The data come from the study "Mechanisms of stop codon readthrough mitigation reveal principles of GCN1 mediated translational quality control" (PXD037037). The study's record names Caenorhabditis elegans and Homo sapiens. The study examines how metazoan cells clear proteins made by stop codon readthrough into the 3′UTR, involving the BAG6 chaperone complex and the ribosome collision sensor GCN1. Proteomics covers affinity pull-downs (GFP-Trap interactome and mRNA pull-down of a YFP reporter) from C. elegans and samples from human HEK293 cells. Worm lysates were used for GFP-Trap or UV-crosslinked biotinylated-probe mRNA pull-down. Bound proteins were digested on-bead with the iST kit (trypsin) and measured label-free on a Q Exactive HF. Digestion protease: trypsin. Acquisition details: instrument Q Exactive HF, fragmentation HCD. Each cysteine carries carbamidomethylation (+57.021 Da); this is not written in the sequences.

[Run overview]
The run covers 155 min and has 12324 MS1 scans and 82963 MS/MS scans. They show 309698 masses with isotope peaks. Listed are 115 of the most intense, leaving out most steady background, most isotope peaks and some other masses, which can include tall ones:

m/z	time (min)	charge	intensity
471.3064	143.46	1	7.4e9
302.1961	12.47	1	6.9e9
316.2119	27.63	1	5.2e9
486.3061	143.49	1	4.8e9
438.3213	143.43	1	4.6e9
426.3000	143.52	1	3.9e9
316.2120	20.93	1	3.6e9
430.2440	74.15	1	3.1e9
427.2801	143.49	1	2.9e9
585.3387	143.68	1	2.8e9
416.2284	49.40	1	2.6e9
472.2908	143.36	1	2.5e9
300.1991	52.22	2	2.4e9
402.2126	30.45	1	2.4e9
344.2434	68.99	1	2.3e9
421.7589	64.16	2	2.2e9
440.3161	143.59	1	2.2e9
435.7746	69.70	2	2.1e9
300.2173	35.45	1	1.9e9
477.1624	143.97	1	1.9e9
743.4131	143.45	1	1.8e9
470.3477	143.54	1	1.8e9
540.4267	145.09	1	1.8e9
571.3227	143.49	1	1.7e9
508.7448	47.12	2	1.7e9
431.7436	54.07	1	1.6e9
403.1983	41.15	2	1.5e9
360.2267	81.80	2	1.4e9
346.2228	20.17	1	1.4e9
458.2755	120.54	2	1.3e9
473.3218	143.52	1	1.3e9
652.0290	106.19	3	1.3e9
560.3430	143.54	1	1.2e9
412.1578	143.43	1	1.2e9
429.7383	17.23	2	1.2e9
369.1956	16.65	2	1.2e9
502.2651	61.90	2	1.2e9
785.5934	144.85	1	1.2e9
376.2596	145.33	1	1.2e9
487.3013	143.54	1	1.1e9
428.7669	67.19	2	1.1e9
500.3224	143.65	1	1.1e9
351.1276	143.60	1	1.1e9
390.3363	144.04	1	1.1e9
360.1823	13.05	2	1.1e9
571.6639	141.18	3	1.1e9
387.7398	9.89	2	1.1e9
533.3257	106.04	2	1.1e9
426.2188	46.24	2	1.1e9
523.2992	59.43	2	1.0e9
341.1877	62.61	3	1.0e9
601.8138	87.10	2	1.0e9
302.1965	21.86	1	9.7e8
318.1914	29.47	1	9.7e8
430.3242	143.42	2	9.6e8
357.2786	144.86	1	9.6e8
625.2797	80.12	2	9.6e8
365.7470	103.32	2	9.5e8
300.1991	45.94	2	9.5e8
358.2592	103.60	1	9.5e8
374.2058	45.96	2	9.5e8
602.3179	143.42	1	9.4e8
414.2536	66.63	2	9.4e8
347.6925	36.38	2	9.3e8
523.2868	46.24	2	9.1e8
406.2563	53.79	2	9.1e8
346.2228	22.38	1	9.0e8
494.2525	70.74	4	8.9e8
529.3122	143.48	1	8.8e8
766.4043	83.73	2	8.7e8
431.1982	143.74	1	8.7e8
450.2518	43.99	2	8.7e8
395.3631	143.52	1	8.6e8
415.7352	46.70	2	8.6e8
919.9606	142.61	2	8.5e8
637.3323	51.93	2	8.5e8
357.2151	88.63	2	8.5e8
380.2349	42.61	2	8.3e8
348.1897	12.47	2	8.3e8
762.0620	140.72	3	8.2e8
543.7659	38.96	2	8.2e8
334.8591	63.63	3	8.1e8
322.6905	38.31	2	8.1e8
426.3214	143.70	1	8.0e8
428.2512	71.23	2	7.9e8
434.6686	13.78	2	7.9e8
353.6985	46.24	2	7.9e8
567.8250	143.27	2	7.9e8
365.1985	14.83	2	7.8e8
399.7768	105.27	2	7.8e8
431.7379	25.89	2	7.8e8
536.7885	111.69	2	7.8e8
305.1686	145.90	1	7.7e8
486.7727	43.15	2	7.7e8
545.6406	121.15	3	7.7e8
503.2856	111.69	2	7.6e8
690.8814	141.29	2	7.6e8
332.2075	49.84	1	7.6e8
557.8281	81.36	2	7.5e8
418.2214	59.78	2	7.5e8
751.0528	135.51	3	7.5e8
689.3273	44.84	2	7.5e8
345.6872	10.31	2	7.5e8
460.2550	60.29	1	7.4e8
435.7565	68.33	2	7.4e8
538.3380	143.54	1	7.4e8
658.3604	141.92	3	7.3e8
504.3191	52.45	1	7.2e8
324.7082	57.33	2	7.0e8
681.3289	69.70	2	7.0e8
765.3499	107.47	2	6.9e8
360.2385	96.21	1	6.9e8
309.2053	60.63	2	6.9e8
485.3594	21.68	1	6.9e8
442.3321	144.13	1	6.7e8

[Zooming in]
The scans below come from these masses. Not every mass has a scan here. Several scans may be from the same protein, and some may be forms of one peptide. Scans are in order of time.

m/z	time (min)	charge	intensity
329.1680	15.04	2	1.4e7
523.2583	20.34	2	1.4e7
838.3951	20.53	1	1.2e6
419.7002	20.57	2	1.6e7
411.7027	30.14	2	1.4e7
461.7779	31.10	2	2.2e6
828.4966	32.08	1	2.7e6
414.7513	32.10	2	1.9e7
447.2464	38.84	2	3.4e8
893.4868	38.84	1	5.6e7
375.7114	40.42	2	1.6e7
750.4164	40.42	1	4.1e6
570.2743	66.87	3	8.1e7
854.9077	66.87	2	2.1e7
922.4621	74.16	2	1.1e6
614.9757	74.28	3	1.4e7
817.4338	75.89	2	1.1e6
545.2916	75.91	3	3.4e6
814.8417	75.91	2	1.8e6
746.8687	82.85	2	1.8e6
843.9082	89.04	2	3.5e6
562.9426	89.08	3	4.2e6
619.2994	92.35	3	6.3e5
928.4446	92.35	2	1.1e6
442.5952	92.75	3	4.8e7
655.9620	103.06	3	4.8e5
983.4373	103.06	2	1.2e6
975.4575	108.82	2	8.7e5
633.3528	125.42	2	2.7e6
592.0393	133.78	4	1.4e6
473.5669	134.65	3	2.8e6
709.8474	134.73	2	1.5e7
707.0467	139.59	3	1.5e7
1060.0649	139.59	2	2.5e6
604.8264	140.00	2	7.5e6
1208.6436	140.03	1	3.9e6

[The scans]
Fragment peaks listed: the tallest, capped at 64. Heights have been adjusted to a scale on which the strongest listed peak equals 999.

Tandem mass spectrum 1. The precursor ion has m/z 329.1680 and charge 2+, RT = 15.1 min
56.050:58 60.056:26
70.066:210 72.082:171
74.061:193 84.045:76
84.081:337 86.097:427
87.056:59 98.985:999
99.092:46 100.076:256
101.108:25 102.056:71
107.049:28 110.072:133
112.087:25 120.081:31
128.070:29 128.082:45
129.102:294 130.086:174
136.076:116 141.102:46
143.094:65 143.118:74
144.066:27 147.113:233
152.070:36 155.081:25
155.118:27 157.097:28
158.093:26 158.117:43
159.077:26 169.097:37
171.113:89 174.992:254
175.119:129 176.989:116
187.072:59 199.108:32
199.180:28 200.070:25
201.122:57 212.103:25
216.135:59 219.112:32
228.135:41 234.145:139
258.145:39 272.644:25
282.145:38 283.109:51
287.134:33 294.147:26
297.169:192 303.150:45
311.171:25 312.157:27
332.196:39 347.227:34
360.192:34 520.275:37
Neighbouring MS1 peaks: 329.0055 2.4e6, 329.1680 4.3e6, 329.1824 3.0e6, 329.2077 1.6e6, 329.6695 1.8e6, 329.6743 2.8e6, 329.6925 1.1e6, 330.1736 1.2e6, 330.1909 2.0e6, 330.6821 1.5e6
Ion assignments: none
Peptide matches: unassigned

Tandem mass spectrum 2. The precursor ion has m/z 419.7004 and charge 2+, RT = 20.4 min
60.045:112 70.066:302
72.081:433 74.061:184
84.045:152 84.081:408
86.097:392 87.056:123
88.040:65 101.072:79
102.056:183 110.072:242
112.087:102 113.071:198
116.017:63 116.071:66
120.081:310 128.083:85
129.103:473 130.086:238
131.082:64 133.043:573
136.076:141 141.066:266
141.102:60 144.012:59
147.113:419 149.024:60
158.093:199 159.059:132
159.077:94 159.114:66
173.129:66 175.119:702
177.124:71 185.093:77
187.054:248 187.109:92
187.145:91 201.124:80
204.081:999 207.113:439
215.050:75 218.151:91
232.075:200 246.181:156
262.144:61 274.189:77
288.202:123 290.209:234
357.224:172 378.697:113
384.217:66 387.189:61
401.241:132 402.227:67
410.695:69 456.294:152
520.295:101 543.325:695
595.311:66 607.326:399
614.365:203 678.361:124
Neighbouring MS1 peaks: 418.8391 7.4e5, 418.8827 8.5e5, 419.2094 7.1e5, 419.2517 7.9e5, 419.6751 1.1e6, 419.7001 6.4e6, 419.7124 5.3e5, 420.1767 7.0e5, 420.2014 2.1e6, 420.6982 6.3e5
Ion assignments:
y1 +R: 175.119
y2 +V: 274.189
y4 +VM(ox): 520.295
y5 +S: 607.326
y6 +A: 678.361
b2 +CA: 232.075
y1-NH3: 158.093
y3-CH4SO: 357.224
y4-CH4SO: 456.294
y5-CH4SO: 543.325
y6-CH4SO: 614.365
a1: 133.043
a2: 204.081
precursor-H2O^2: 410.695
imm(S): 60.045
imm(V): 72.081
imm(R-NH3): 112.087
Peptide matches:
* CASVM(ox)VR (prob. 99%)

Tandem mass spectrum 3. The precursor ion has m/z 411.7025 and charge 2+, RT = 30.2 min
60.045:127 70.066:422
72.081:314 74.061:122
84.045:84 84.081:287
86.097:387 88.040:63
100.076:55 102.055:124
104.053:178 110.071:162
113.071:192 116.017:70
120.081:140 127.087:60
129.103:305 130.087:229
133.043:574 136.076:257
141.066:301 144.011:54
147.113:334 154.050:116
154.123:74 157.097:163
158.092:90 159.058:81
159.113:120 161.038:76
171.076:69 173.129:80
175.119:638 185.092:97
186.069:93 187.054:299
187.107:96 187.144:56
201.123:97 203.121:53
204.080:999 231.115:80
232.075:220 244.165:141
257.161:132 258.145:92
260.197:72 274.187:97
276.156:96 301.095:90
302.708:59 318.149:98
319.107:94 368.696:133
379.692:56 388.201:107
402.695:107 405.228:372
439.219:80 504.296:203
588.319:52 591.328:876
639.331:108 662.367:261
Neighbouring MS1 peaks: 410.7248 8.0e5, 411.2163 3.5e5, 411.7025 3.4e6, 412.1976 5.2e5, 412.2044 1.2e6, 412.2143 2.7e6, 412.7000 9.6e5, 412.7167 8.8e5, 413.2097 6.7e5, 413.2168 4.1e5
Against scan 2, the neutral mass is about 16.00 Da lighter. Recurring here: scan 2's b2, y1 and y2. Shifted by that mass: that scan's y4 to 504.296, y5 to 591.328, y6 to 662.367.
Ion assignments:
y1 +R: 175.119
y2 +V: 274.187
y3 +M: 405.228
y4 +V: 504.296
y5 +S: 591.328
y6 +A: 662.367
b2 +CA: 232.075
b3 +S: 319.107
y1-NH3: 158.092
y2-NH3: 257.161
y3-NH3: 388.201
b3-H2O: 301.095
a1: 133.043
a2: 204.080
precursor-H2O^2: 402.695
SV-CO internal: 159.113
SV internal: 187.107
VM-CO internal: 203.121
VM internal: 231.115
ASV internal: 258.145
SVM internal: 318.149
imm(S): 60.045
imm(V): 72.081
imm(M): 104.053
Peptide matches:
* CASVMVR (prob. 99%)

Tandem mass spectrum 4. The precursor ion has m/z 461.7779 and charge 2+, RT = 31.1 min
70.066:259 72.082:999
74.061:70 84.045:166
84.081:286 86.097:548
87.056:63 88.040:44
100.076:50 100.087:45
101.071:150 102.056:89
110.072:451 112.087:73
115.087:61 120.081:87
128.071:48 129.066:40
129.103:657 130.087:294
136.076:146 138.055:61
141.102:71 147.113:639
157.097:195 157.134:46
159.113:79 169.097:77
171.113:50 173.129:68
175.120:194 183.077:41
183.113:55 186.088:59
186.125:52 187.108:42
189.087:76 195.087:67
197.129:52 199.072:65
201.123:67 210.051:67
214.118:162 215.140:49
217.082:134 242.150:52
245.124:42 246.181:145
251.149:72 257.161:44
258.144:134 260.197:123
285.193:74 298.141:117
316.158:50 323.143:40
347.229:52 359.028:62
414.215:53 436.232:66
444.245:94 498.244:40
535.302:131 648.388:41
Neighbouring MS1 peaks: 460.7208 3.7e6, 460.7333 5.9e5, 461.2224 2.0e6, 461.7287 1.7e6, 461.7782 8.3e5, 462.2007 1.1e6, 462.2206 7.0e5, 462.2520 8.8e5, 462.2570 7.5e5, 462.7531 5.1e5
Ion assignments:
y1 +K: 147.113
b2 +HG: 195.087
b4 +GA: 323.143
b5 +L: 436.232
b6 +V: 535.302
b7 +L: 648.388
y1-H2O: 129.103
y1-NH3: 130.087
y2-H2O: 257.161
y2-NH3: 258.144
GGA internal: 186.088
GAL internal: 242.150
imm(V): 72.082
imm(Q-NH3): 84.045
imm(K-NH3): 84.081
imm(L/I): 86.097
imm(Q): 101.071
imm(H): 110.072
Peptide matches:
* HGGALVLQK (prob. 99%)

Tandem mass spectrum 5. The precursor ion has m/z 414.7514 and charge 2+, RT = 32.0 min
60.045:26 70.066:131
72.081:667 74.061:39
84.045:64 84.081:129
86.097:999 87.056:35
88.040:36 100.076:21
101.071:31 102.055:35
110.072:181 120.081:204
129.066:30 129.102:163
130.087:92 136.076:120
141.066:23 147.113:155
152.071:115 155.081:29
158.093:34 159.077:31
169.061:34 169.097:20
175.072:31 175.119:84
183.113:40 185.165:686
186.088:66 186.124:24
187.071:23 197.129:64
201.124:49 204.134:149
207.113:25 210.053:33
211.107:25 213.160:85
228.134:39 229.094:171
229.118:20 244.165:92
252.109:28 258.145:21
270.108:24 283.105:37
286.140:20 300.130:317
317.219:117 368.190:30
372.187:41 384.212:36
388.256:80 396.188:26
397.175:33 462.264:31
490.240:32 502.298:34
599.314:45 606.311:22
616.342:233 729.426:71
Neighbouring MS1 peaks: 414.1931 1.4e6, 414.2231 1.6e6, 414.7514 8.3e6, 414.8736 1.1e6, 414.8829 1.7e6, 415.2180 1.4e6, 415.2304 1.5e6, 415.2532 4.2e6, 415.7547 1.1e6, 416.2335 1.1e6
Ion assignments:
y1 +K: 147.113
y2 +G: 204.134
y3 +L: 317.219
y4 +A: 388.256
y5 +N: 502.298
y6 +N: 616.342
y7 +I: 729.426
b2 +VI: 213.160
y1-H2O: 129.102
y1-NH3: 130.087
y2-H2O: 186.124
y6-NH3: 599.314
a2: 185.165
NA-CO internal: 158.093
NA internal: 186.088
IN internal: 228.134
NN internal: 229.094
NNA internal: 300.130
imm(V): 72.081
imm(K-NH3): 84.081
imm(L/I): 86.097
imm(N): 87.056
Peptide matches:
* VINNALGK (prob. 99%)

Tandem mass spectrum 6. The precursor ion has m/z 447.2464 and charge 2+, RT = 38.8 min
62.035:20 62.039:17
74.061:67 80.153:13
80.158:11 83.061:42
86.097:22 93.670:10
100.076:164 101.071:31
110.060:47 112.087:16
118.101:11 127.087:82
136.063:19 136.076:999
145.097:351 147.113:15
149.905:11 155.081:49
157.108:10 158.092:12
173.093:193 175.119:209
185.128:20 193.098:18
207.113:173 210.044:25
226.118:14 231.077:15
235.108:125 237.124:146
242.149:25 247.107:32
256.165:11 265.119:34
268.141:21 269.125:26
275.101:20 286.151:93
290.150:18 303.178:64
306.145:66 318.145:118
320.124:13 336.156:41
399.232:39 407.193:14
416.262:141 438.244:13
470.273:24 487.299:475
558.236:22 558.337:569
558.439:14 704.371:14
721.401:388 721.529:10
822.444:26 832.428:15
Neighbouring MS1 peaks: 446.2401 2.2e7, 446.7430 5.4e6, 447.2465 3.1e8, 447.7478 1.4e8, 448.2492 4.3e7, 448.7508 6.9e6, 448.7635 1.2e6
Ion assignments:
y1 +R: 175.119
y2 +Q: 303.178
y3 +L: 416.262
y4 +A: 487.299
y5 +A: 558.337
y6 +Y: 721.401
y7 +T: 822.444
b2 +AT: 173.093
b3 +Y: 336.156
b4 +A: 407.193
y1-H2O: 157.108
y1-NH3: 158.092
y2-NH3: 286.151
y3-NH3: 399.232
y4-NH3: 470.273
y6-NH3: 704.371
b2-H2O: 155.081
b3-H2O: 318.145
a2: 145.097
precursor-H2O^2: 438.244
AL internal: 185.128
YA-CO internal: 207.113
YA internal: 235.108
TY-CO internal: 237.124
LQ internal: 242.149
TY-H2O internal: 247.107
AAL internal: 256.165
TY internal: 265.119
YAA internal: 306.145
imm(T): 74.061
imm(L/I): 86.097
imm(Q): 101.071
imm(R-NH3): 112.087
imm(Y): 136.076
Peptide matches:
* ATYAALQR (prob. 99%)

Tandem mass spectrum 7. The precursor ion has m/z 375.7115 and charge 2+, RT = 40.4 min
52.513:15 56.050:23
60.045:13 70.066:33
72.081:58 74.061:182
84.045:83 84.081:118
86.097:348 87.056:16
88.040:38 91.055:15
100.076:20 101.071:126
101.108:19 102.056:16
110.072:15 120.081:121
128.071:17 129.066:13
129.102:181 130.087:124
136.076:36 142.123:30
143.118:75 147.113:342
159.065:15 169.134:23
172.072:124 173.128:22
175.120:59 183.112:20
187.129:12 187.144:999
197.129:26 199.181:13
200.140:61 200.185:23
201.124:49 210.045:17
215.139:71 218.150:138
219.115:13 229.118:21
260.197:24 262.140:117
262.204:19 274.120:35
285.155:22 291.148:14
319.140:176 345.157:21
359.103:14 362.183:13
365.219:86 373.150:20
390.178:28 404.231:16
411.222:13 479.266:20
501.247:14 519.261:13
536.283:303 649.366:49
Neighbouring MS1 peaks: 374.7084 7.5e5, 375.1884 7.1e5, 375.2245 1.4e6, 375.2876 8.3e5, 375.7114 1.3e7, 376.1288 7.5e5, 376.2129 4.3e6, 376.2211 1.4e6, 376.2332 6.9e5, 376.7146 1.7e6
Ion assignments:
y1 +K: 147.113
y2 +A: 218.150
y3 +F: 365.219
y4 +N: 479.266
y5 +G: 536.283
y6 +L: 649.366
b2 +TL: 215.139
y1-H2O: 129.102
y1-NH3: 130.087
y2-H2O: 200.140
y2-NH3: 201.124
y5-NH3: 519.261
b2-H2O: 197.129
a1: 74.061
a2: 187.144
GN internal: 172.072
FA internal: 219.115
LGN internal: 285.155
GNF internal: 319.140
GNFA internal: 390.178
imm(K-NH3): 84.081
imm(L/I): 86.097
imm(N): 87.056
imm(K): 101.108
imm(F): 120.081
Peptide matches:
* TLGNFAK (prob. 99%)

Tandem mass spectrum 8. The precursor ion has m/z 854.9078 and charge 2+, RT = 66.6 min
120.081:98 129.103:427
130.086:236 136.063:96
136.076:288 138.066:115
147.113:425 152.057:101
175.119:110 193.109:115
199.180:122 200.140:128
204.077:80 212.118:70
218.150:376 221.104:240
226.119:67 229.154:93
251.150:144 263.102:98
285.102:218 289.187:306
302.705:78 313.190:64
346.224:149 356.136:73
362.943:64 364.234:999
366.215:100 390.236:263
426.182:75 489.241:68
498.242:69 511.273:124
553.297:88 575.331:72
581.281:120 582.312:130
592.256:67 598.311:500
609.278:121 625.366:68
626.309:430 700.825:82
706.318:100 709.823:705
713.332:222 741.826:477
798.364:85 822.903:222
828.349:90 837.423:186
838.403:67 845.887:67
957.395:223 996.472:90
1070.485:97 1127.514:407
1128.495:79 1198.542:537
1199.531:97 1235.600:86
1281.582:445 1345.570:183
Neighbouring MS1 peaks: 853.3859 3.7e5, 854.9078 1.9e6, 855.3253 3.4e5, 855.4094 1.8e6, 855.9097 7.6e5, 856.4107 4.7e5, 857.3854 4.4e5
Ion assignments:
y1 +K: 147.113
y2 +A: 218.150
y3 +A: 289.187
y4 +T: 390.236
y5 +Y: 553.297
y6 +C: 713.332
y7 +D: 828.349
y8 +E: 957.395
y9 +I: 1070.485
y10 +G: 1127.514
y11 +A: 1198.542
y12 +M(ox): 1345.570
y13^2 +H: 741.826
y14^2 +L: 798.364
b3 +LLH: 364.234
b4 +M(ox): 511.273
b5 +A: 582.312
b9: 996.472
y1-H2O: 129.103
y1-NH3: 130.086
y2-H2O: 200.140
y12-CH4SO: 1281.582
y13-CH4SO^2: 709.823
b3-H2O: 346.224
b6-CH4SO: 575.331
a2: 199.180
precursor-CH4SO^2: 822.903
precursor-H2O^2: 845.887
LH internal: 251.150
HM(ox) internal: 285.102
HM(ox)A internal: 356.136
imm(Y): 136.076
Peptide matches:
* LLHM(ox)AGIEDCYTAAK (prob. 99%)

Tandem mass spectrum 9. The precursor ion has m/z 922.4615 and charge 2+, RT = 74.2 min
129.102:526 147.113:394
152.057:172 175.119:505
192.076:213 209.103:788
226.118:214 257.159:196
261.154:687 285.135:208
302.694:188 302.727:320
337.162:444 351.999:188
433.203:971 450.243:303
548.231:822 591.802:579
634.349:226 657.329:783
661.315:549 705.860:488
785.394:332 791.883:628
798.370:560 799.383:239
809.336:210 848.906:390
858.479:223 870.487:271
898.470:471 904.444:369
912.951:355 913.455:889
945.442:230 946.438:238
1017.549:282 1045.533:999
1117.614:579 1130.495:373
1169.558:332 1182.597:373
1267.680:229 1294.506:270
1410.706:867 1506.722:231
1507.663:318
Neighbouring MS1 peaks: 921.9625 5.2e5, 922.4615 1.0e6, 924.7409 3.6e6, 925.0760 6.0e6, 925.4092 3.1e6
Ion assignments:
y1 +K: 147.113
y2 +N: 261.154
y4 +GD: 433.203
y5 +D: 548.231
y6 +L: 661.315
y7 +H: 798.370
y8 +F: 945.442
b7: 657.329
b8 +Q: 785.394
b9 +I: 898.470
b10 +F: 1045.533
b11 +H: 1182.597
b11^2: 591.802
b13 +LD: 1410.706
b13^2: 705.860
b15^2 +GD: 791.883
b16^2 +N: 848.906
y1-H2O: 129.102
y10-NH3: 1169.558
a10: 1017.549
precursor-H2O^2: 912.951
precursor-NH3^2: 913.455
FH internal: 285.135
y8 M+1: 946.438
Peptide matches:
* RTVAGGDQIFHLDGDNK selected as M+1 (prob. 99%)

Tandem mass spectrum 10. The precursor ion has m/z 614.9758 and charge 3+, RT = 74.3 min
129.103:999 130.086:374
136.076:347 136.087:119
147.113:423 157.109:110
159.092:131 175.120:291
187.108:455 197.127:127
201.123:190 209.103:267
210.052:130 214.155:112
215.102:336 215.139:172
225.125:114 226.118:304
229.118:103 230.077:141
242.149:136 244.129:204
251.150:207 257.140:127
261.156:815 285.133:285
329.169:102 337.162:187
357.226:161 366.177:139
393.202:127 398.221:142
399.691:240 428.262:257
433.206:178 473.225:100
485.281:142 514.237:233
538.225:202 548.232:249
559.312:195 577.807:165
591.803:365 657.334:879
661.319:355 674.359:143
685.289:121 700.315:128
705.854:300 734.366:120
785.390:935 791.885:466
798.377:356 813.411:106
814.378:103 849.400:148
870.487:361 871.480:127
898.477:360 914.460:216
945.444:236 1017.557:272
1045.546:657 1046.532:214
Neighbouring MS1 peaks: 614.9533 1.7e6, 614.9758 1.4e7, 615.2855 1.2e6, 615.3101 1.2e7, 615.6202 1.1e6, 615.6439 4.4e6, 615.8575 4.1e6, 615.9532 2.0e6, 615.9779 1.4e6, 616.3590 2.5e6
Ion assignments:
y1 +K: 147.113
y2 +N: 261.156
y4 +GD: 433.206
y5 +D: 548.232
y6 +L: 661.319
y7 +H: 798.377
y7^2: 399.691
y8 +F: 945.444
y8^2: 473.225
b3 +RTV: 357.226
b4 +A: 428.262
b5 +G: 485.281
b7 +GD: 657.334
b7^2: 329.169
b8 +Q: 785.390
b8^2: 393.202
b9 +I: 898.477
b10 +F: 1045.546
b11^2 +H: 591.803
b13^2 +LD: 705.854
b14^2 +G: 734.366
b15^2 +D: 791.885
y1-H2O: 129.103
y1-NH3: 130.086
y2-NH3: 244.129
TV internal: 201.123
QI-CO internal: 214.155
LD internal: 229.118
DN internal: 230.077
QI internal: 242.149
HL internal: 251.150
FH-CO internal: 257.140
FH internal: 285.133
HLD internal: 366.177
IFH internal: 398.221
Peptide matches:
* RTVAGGDQIFHLDGDNK (prob. 99%)

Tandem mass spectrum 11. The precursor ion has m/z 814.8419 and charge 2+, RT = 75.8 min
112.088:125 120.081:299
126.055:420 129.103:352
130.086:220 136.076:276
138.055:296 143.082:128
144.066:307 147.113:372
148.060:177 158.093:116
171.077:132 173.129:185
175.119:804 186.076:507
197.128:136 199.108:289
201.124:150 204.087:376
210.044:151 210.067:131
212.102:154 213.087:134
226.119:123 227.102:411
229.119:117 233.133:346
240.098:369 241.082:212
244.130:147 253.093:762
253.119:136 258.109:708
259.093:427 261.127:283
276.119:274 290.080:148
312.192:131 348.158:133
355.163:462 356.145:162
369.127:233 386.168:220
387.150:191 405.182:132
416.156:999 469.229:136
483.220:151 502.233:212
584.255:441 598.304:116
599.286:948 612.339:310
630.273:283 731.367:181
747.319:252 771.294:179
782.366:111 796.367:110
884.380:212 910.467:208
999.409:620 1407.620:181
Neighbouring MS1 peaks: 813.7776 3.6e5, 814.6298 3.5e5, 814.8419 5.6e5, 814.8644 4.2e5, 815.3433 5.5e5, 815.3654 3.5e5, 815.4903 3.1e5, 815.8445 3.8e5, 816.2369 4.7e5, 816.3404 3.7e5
Ion assignments:
y1 +E: 148.060
y2 +Q: 276.119
y5 +PEQ: 630.273
b2 +DH: 253.093
b3 +Y: 416.156
b6 +PEE: 771.294
b7 +L: 884.380
b8 +D: 999.409
y2-H2O: 258.109
y2-NH3: 259.093
y3-H2O: 386.168
y3-NH3: 387.150
PEQ internal: 355.163
PEE internal: 356.145
PEEL internal: 469.229
PEQQ internal: 483.220
PEELD internal: 584.255
imm(Y): 136.076
Peptide matches:
* DHYPEELDPEQQE (prob. 99%)

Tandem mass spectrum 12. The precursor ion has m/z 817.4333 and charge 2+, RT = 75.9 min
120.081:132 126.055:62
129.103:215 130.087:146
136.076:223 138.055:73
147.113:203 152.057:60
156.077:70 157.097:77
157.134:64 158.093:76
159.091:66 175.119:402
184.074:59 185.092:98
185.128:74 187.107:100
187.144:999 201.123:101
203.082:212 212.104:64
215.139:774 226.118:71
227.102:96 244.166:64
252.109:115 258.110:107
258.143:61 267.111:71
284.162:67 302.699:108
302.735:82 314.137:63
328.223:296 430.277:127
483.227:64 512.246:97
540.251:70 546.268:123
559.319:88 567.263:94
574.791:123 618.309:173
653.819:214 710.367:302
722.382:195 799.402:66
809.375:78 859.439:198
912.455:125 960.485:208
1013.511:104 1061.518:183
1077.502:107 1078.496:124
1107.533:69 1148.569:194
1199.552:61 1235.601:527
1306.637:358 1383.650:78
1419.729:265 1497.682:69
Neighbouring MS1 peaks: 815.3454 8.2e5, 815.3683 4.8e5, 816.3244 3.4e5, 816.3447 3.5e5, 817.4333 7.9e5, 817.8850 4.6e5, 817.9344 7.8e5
Ion assignments:
y1 +R: 175.119
y4 +GVV: 430.277
y5 +E: 559.319
y6 +Y: 722.382
y7 +H: 859.439
y8 +T: 960.485
y10 +ST: 1148.569
y10^2: 574.791
y11 +S: 1235.601
y11^2: 618.309
y12 +A: 1306.637
y12^2: 653.819
y13 +L: 1419.729
y13^2: 710.367
b2 +TI: 215.139
b3 +L: 328.223
y1-NH3: 158.093
a2: 187.144
GV-CO internal: 129.103
GV internal: 157.097
LA-CO internal: 157.134
LA internal: 185.128
imm(Y): 136.076
Peptide matches:
* TILASSTTHYEGVVR (prob. 99%)

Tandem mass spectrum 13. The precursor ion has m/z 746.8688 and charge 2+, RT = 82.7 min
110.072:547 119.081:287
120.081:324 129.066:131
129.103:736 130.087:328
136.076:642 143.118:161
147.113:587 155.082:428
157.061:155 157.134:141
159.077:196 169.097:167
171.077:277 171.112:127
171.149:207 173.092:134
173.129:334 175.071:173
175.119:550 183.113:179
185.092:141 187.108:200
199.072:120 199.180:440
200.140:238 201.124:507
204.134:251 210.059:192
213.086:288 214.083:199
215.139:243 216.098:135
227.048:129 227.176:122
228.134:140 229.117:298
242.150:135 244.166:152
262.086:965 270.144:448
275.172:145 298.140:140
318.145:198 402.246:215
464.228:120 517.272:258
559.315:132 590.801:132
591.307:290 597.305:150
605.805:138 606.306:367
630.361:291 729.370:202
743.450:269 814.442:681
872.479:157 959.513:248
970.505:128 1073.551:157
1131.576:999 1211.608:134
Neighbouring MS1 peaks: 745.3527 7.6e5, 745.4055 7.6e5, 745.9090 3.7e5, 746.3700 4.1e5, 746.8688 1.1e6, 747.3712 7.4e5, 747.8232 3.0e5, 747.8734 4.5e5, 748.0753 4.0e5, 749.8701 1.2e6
Ion assignments:
y1 +R: 175.119
y3 +NL: 402.246
y4 +D: 517.272
y5 +I: 630.361
y6 +L: 743.450
y7 +E: 872.479
y8 +S: 959.513
y9 +N: 1073.551
b2 +SS: 175.071
b2-H2O: 157.061
b3-H2O: 214.083
Peptide matches:
* SSGSTNSELIDNLR (prob. 99%)

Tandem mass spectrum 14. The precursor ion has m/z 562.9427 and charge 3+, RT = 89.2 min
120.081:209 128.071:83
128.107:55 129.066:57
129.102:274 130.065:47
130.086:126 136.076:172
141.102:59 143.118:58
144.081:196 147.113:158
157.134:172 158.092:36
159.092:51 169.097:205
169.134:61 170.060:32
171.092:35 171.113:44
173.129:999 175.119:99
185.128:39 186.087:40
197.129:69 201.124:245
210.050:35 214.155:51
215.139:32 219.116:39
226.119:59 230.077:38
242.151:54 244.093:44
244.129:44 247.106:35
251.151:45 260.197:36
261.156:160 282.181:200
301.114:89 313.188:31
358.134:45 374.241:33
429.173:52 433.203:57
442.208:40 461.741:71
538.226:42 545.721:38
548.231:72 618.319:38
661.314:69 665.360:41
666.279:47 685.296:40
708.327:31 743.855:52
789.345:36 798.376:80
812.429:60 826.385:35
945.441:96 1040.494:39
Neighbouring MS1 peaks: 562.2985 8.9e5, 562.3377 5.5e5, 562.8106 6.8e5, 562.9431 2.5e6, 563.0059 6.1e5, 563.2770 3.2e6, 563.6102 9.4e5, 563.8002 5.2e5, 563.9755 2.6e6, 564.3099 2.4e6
Relative to scan 10, the neutral mass is about 156.10 Da lighter. Shared peaks include that scan's y1, y2, y4, y5, y6, y7 and y8. Moved by the same mass: scan 10's b3 to 201.124 (b2 here).
Ion assignments:
y1 +K: 147.113
y2 +N: 261.156
y4 +GD: 433.203
y5 +D: 548.231
y6 +L: 661.314
y7 +H: 798.376
y8 +F: 945.441
y13^2: 708.327
y14^2 +A: 743.855
b2 +TV: 201.124
y1-H2O: 129.102
y1-NH3: 130.086
y2-NH3: 244.129
a2: 173.129
AG internal: 129.066
VA-CO internal: 143.118
VA internal: 171.113
AGG internal: 186.087
QI-CO internal: 214.155
DN internal: 230.077
QI internal: 242.151
DQ internal: 244.093
HL internal: 251.151
GDQ internal: 301.114
GGDQ internal: 358.134
imm(F): 120.081
Peptide matches:
* TVAGGDQIFHLDGDNK (prob. 99%)

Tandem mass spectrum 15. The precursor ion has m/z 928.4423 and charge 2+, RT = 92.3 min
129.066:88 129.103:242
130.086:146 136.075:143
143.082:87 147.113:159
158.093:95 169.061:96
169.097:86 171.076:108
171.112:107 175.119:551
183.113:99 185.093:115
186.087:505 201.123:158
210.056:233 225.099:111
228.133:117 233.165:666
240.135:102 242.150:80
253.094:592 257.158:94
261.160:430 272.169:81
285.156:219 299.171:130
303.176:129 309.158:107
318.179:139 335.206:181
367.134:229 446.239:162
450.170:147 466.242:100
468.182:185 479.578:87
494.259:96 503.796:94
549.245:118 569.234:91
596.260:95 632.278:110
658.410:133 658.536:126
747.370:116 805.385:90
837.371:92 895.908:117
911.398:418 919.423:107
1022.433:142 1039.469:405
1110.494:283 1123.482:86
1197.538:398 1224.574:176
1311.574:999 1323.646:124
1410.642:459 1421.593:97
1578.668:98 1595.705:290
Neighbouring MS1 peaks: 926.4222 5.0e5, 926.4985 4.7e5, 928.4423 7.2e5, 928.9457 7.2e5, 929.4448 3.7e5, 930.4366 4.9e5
Ion assignments:
y1 +R: 175.119
y2 +Q: 303.176
y3 +Y: 466.242
y7: 911.398
y8 +Q: 1039.469
y9 +A: 1110.494
y10 +S: 1197.538
y11 +N: 1311.574
y12 +V: 1410.642
y14 +GQ: 1595.705
b2 +FI: 261.160
b3 +G: 318.179
b4 +Q: 446.239
y1-NH3: 158.093
y6-NH3: 837.371
y8-NH3: 1022.433
y14-NH3: 1578.668
a2: 233.165
precursor-H2O^2: 919.423
IG internal: 171.112
GQ internal: 186.087
QV internal: 228.133
GQV internal: 285.156
IGQ internal: 299.171
imm(Y): 136.075
Peptide matches:
* FIGQVNSAQGN(deam)CLYQR (prob. 90%)

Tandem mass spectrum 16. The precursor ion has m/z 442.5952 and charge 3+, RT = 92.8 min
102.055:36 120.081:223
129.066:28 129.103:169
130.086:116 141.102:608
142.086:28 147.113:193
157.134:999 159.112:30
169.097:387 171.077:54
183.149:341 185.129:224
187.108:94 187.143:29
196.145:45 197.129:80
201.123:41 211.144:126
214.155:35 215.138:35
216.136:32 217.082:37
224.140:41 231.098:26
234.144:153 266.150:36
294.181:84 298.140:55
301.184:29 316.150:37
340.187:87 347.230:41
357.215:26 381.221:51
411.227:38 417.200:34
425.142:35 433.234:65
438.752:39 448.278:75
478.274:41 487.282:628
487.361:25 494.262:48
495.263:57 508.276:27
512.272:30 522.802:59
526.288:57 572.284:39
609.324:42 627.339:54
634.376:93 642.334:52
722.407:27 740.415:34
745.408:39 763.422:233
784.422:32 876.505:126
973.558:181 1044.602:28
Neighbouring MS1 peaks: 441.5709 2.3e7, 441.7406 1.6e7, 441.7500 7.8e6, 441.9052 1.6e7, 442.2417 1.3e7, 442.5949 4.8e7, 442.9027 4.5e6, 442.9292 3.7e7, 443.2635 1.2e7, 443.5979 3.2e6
Ion assignments: none
Peptide matches: none found

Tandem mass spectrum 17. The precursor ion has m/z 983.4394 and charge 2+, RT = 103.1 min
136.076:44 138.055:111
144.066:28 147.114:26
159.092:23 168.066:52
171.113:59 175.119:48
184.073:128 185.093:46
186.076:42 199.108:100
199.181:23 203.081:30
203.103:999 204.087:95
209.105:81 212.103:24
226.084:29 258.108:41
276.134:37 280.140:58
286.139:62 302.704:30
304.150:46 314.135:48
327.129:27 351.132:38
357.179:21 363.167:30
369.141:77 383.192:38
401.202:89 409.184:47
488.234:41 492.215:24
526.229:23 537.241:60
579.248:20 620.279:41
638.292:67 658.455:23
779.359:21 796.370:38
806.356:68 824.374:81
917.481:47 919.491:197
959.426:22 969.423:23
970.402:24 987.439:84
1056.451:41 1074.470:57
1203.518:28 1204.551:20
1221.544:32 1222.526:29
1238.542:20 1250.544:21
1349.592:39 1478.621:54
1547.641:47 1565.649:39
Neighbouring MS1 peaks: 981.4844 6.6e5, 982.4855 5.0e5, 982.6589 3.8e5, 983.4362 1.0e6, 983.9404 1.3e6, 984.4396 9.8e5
Ion assignments:
y2 +PS: 203.103
y3 +T: 304.150
y4 +P: 401.202
y5 +S: 488.234
b2 +AH: 209.105
b3 +A: 280.140
b4 +E: 409.184
b5 +Q: 537.241
b6 +T: 638.292
b7 +W: 824.374
b8 +Y: 987.439
b9 +S: 1074.470
b10 +F: 1221.544
b11 +Q: 1349.592
b12 +E: 1478.621
b13 +S: 1565.649
y2-H2O: 185.093
y3-H2O: 286.139
y4-H2O: 383.192
b6-H2O: 620.279
b7-H2O: 806.356
b8-H2O: 969.423
b8-NH3: 970.402
b9-H2O: 1056.451
b10-H2O: 1203.518
b13-H2O: 1547.641
a7: 796.370
PT-CO internal: 171.113
PT internal: 199.108
EQ internal: 258.108
FQ internal: 276.134
ESP internal: 314.135
SFQ internal: 363.167
YSFQ internal: 526.229
imm(Y): 136.076
imm(W): 159.092
Peptide matches:
* AHAEQTWYSFQESPTPS (prob. 99%)

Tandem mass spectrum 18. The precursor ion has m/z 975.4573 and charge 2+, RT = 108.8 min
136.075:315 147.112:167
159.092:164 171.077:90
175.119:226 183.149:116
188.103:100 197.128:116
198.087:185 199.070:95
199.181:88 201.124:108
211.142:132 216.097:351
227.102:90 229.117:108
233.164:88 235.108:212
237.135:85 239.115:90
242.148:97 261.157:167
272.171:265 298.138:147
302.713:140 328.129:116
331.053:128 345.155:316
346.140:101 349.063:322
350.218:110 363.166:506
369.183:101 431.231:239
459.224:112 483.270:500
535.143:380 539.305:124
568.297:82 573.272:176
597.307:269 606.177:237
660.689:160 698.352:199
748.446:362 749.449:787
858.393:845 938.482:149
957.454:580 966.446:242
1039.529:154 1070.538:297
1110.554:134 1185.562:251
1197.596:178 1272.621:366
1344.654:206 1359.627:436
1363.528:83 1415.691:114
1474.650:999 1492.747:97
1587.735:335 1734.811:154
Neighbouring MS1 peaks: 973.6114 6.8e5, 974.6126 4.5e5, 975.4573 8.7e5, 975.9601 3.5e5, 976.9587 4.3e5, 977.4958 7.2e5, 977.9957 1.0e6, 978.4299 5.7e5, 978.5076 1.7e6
Ion assignments:
y1 +R: 175.119
y2 +P: 272.171
y4 +PN: 483.270
y5 +N: 597.307
y6 +T: 698.352
y7 +C: 858.393
y8 +V: 957.454
y9 +L: 1070.538
y10 +D: 1185.562
y12 +SS: 1359.627
y13 +D: 1474.650
y14 +I: 1587.735
y15 +F: 1734.811
b2 +QS: 216.097
b3 +F: 363.166
y3-NH3: 369.183
b2-H2O: 198.087
b2-NH3: 199.070
b3-H2O: 345.155
b3-NH3: 346.140
b4-NH3: 459.224
b5-H2O: 573.272
a2: 188.103
precursor-H2O^2: 966.446
ID-CO internal: 201.124
ID internal: 229.117
FI-CO internal: 233.164
SF internal: 235.108
FI internal: 261.157
Peptide matches:
* QSFIDSSDLVCTNPNPR (prob. 99%)

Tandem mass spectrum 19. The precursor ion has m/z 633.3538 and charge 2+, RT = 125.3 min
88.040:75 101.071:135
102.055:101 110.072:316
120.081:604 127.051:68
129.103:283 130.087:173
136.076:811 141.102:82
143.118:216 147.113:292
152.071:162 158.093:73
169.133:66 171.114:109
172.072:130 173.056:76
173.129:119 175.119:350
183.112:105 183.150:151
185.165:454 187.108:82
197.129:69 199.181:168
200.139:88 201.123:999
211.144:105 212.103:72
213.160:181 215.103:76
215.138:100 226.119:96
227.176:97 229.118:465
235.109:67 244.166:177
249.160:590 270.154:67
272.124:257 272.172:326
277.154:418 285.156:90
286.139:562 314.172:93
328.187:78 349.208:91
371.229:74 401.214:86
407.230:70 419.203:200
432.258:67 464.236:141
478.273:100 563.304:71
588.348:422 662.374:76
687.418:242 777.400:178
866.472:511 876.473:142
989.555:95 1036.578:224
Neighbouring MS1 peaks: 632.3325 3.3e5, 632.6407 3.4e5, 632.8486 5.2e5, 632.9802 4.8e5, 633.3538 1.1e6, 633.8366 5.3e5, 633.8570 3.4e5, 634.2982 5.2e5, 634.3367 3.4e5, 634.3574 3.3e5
Ion assignments:
y1 +K: 147.113
y3 +TT: 349.208
y4 +D: 464.236
y5 +V: 563.304
y6 +V: 662.374
y7 +D: 777.400
y8 +V: 876.473
y9 +L: 989.555
b2 +LY: 277.154
y1-H2O: 129.103
y1-NH3: 130.087
a2: 249.160
VDV internal: 314.172
LVD internal: 328.187
imm(D): 88.040
imm(Y): 136.076
Peptide matches:
* LYLVDVVDTTK (prob. 99%)

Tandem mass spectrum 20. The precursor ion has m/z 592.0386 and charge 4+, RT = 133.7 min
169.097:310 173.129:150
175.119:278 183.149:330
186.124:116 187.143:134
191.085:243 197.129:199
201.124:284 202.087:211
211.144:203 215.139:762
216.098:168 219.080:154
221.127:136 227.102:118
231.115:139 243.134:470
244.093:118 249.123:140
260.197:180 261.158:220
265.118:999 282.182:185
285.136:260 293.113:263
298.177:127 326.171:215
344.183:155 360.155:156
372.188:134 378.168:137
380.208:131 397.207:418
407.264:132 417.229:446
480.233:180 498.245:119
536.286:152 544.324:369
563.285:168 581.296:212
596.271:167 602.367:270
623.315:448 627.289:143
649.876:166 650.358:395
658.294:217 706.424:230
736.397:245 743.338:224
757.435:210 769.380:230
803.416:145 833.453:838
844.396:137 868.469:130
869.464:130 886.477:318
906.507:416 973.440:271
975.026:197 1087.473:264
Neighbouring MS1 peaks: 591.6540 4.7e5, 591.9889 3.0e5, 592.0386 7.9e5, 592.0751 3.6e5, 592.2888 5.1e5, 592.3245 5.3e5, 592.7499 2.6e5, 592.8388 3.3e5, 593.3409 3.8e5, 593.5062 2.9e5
Ion assignments:
y2 +LK: 260.197
y3 +F: 407.264
y4 +H: 544.324
y6 +NV: 757.435
y7 +E: 886.477
b2 +YE: 293.113
y7-H2O: 868.469
a2: 265.118
NVHF internal: 498.245
Peptide matches:
* YESDDLRWAENVENVHFLK selected as M+1 (prob. 90%)

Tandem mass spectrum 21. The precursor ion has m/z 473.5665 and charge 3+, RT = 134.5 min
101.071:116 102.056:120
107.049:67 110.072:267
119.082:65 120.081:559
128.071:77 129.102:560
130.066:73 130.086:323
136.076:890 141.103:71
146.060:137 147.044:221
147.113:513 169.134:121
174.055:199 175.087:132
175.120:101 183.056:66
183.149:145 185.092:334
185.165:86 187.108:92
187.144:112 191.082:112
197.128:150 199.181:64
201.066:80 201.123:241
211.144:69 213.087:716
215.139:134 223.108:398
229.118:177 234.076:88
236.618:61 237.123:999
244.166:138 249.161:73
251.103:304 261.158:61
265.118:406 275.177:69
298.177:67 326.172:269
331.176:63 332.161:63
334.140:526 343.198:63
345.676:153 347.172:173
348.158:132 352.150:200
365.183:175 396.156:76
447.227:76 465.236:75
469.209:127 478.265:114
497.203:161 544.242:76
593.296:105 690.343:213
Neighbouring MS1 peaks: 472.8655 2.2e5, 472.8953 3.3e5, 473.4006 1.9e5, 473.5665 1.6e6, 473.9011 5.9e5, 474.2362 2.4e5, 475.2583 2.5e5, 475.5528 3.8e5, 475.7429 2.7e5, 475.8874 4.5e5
Ion assignments:
y1 +K: 147.113
y2 +W(diox): 365.183
y3 +L: 478.265
y4 +D: 593.296
y5 +P: 690.343
y5^2: 345.676
b2 +TY: 265.118
b3 +S: 352.150
y1-H2O: 129.102
y1-NH3: 130.086
y2-H2O: 347.172
y2-NH3: 348.158
b3-H2O: 334.140
b4-H2O: 497.203
a2: 237.123
PDL internal: 326.172
SYLT internal: 465.236
PDLW(diox) internal: 544.242
imm(Y): 136.076
Peptide matches:
* TYSYLTPDLW(diox)K (prob. 90%)

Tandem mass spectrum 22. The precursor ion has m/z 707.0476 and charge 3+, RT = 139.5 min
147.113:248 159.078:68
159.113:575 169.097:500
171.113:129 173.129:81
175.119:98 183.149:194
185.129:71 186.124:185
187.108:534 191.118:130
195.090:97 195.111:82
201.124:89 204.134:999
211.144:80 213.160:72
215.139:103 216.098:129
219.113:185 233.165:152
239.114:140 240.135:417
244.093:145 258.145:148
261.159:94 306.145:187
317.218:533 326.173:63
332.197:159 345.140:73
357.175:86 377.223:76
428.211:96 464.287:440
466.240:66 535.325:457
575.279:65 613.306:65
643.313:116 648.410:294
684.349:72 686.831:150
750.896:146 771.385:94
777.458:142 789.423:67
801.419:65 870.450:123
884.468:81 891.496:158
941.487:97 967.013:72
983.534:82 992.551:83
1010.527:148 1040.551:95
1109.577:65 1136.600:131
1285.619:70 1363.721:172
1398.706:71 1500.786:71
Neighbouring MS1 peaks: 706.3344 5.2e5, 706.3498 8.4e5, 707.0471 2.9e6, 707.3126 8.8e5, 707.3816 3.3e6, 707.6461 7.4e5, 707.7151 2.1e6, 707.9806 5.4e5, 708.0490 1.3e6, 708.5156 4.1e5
Ion assignments:
y1 +K: 147.113
y2 +G: 204.134
y3 +I: 317.218
y3^2: 159.113
y4 +F: 464.287
y5 +A: 535.325
y6 +L: 648.410
y7 +E: 777.458
y8 +N: 891.496
y9 +T: 992.551
y11 +GS: 1136.600
y14 +GGL: 1363.721
y15 +H: 1500.786
y15^2: 750.896
y16^2 +T: 801.419
y19^2 +AFL: 967.013
y20^2 +S: 1010.527
b2 +VS: 187.108
b3 +A: 258.145
b9: 870.450
b10 +L: 983.534
b11 +G: 1040.551
y2-H2O: 186.124
b2-H2O: 169.097
b3-H2O: 240.135
b12-H2O: 1109.577
SA internal: 159.078
GL internal: 171.113
LA internal: 185.129
AF-CO internal: 191.118
LT internal: 215.139
TN internal: 216.098
AF internal: 219.113
FL-CO internal: 233.165
TH internal: 239.114
NE internal: 244.093
FL internal: 261.159
SAF internal: 306.145
AFL internal: 332.197
TNE internal: 345.140
NEL internal: 357.175
NELA internal: 428.211
Peptide matches:
* VSAFLTHGGLGSTNELAFIGK (prob. 99%)

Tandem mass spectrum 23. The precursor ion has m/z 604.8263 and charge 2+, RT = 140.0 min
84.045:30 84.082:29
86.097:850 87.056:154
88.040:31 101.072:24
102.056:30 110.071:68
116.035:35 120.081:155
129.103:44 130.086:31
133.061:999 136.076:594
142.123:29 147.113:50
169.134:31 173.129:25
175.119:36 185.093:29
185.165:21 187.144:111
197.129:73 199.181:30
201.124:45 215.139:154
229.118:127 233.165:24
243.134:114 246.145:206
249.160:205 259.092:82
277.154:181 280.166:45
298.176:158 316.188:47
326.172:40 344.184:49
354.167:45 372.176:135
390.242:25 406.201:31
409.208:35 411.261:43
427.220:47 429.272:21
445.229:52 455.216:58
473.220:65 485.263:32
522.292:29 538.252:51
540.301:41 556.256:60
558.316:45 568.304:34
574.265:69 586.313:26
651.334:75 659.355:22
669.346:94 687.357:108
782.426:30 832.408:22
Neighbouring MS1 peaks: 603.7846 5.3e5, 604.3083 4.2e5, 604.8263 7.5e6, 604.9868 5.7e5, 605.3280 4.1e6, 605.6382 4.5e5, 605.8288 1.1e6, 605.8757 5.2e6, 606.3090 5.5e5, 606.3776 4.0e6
Ion assignments:
y1 +N: 133.061
y2 +L: 246.145
y3 +Y: 409.208
y4 +I: 522.292
y5 +E: 651.334
b2 +IT: 215.139
b3 +T: 316.188
b4 +L: 429.272
b5 +E: 558.316
b6 +E: 687.357
y1-NH3: 116.035
y2-NH3: 229.118
b2-H2O: 197.129
b3-H2O: 298.176
b4-H2O: 411.261
b5-H2O: 540.301
b6-H2O: 669.346
b7-H2O: 782.426
a2: 187.144
LE internal: 243.134
IY-CO internal: 249.160
EE internal: 259.092
IY internal: 277.154
TLE-H2O internal: 326.172
TLE internal: 344.184
LEE-H2O internal: 354.167
LEE internal: 372.176
IYL internal: 390.242
EIY internal: 406.201
TTLE internal: 445.229
LEEI internal: 485.263
imm(E-H2O): 84.045
imm(L/I): 86.097
imm(N): 87.056
imm(E): 102.056
imm(Y): 136.076
Peptide matches:
* ITTLEEIYLN (prob. 99%)

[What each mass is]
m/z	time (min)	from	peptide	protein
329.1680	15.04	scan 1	not assigned	-
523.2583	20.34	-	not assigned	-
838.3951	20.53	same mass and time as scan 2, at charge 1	CASVM(ox)VR	rps-2
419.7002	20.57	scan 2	CASVM(ox)VR	rps-2
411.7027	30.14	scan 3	CASVMVR	rps-2
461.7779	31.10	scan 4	HGGALVLQK	ugt-31
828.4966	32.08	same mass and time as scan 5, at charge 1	VINNALGK	CUB domain-containing protein (O76672)
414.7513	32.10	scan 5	VINNALGK	CUB domain-containing protein (O76672)
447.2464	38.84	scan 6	ATYAALQR	rps-2
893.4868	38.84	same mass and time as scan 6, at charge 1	ATYAALQR	rps-2
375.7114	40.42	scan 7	TLGNFAK	rps-2 (or a close relative)
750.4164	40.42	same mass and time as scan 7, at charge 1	TLGNFAK	rps-2 (or a close relative)
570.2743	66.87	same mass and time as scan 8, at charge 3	LLHM(ox)AGIEDCYTAAK	rps-2
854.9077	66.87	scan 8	LLHM(ox)AGIEDCYTAAK	rps-2
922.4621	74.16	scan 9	RTVAGGDQIFHLDGDNK selected as M+1	Periplasmic protein (Q19064)
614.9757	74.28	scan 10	RTVAGGDQIFHLDGDNK	Periplasmic protein (Q19064)
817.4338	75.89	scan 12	TILASSTTHYEGVVR	ugt-31
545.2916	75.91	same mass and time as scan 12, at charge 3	TILASSTTHYEGVVR	ugt-31
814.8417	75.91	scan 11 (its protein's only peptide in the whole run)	DHYPEELDPEQQE	gex-4 (rests on one peptide)
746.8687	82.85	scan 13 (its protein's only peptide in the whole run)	SSGSTNSELIDNLR	pcm-1 (rests on one peptide)
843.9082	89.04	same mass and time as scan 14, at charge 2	TVAGGDQIFHLDGDNK	Periplasmic protein (Q19064)
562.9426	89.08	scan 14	TVAGGDQIFHLDGDNK	Periplasmic protein (Q19064)
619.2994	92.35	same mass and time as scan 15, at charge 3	FIGQVNSAQGN(deam)CLYQR	CUB domain-containing protein (O76672)
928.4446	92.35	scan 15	FIGQVNSAQGN(deam)CLYQR	CUB domain-containing protein (O76672)
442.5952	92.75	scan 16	not assigned	-
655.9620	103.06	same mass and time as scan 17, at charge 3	AHAEQTWYSFQESPTPS	moma-1
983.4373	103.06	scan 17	AHAEQTWYSFQESPTPS	moma-1
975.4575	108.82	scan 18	QSFIDSSDLVCTNPNPR	plpp-1.3
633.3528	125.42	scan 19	LYLVDVVDTTK	dpf-2
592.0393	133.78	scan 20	YESDDLRWAENVENVHFLK selected as M+1	ugt-31
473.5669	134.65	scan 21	TYSYLTPDLW(diox)K	rps-2 (or a close relative)
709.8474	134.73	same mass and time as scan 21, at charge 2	TYSYLTPDLW(diox)K	rps-2 (or a close relative)
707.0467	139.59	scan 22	VSAFLTHGGLGSTNELAFIGK	ugt-31
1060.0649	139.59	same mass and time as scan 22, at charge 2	VSAFLTHGGLGSTNELAFIGK	ugt-31
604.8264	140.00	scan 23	ITTLEEIYLN	rps-2
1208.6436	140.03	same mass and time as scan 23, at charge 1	ITTLEEIYLN	rps-2

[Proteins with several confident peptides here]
- Scans 2, 3, 6, 7, 8, 21 and 23: 6 peptides of Small ribosomal subunit protein uS5 (rps-2, P51403). These scans cover residues 72-81, 184-190, 209-223 and 228-253 of its 272 residues. 2 of the peptides could also come from a close relative.
- Scans 4, 12, 20 and 22: 4 peptides of glucuronosyltransferase (ugt-31, Q86S61). These scans cover residues 162-176, 337-355, 368-388 and 409-417 of its 521 residues.
- Scans 5 and 15: 2 peptides of CUB domain-containing protein (CELE_H34I24.2, O76672). These scans cover residues 229-244 and 397-404 of its 458 residues.
- Scans 9, 10 and 14: 2 peptides of Periplasmic protein (CELE_E04F6.9, Q19064). These scans cover residues 46-62 of its 128 residues.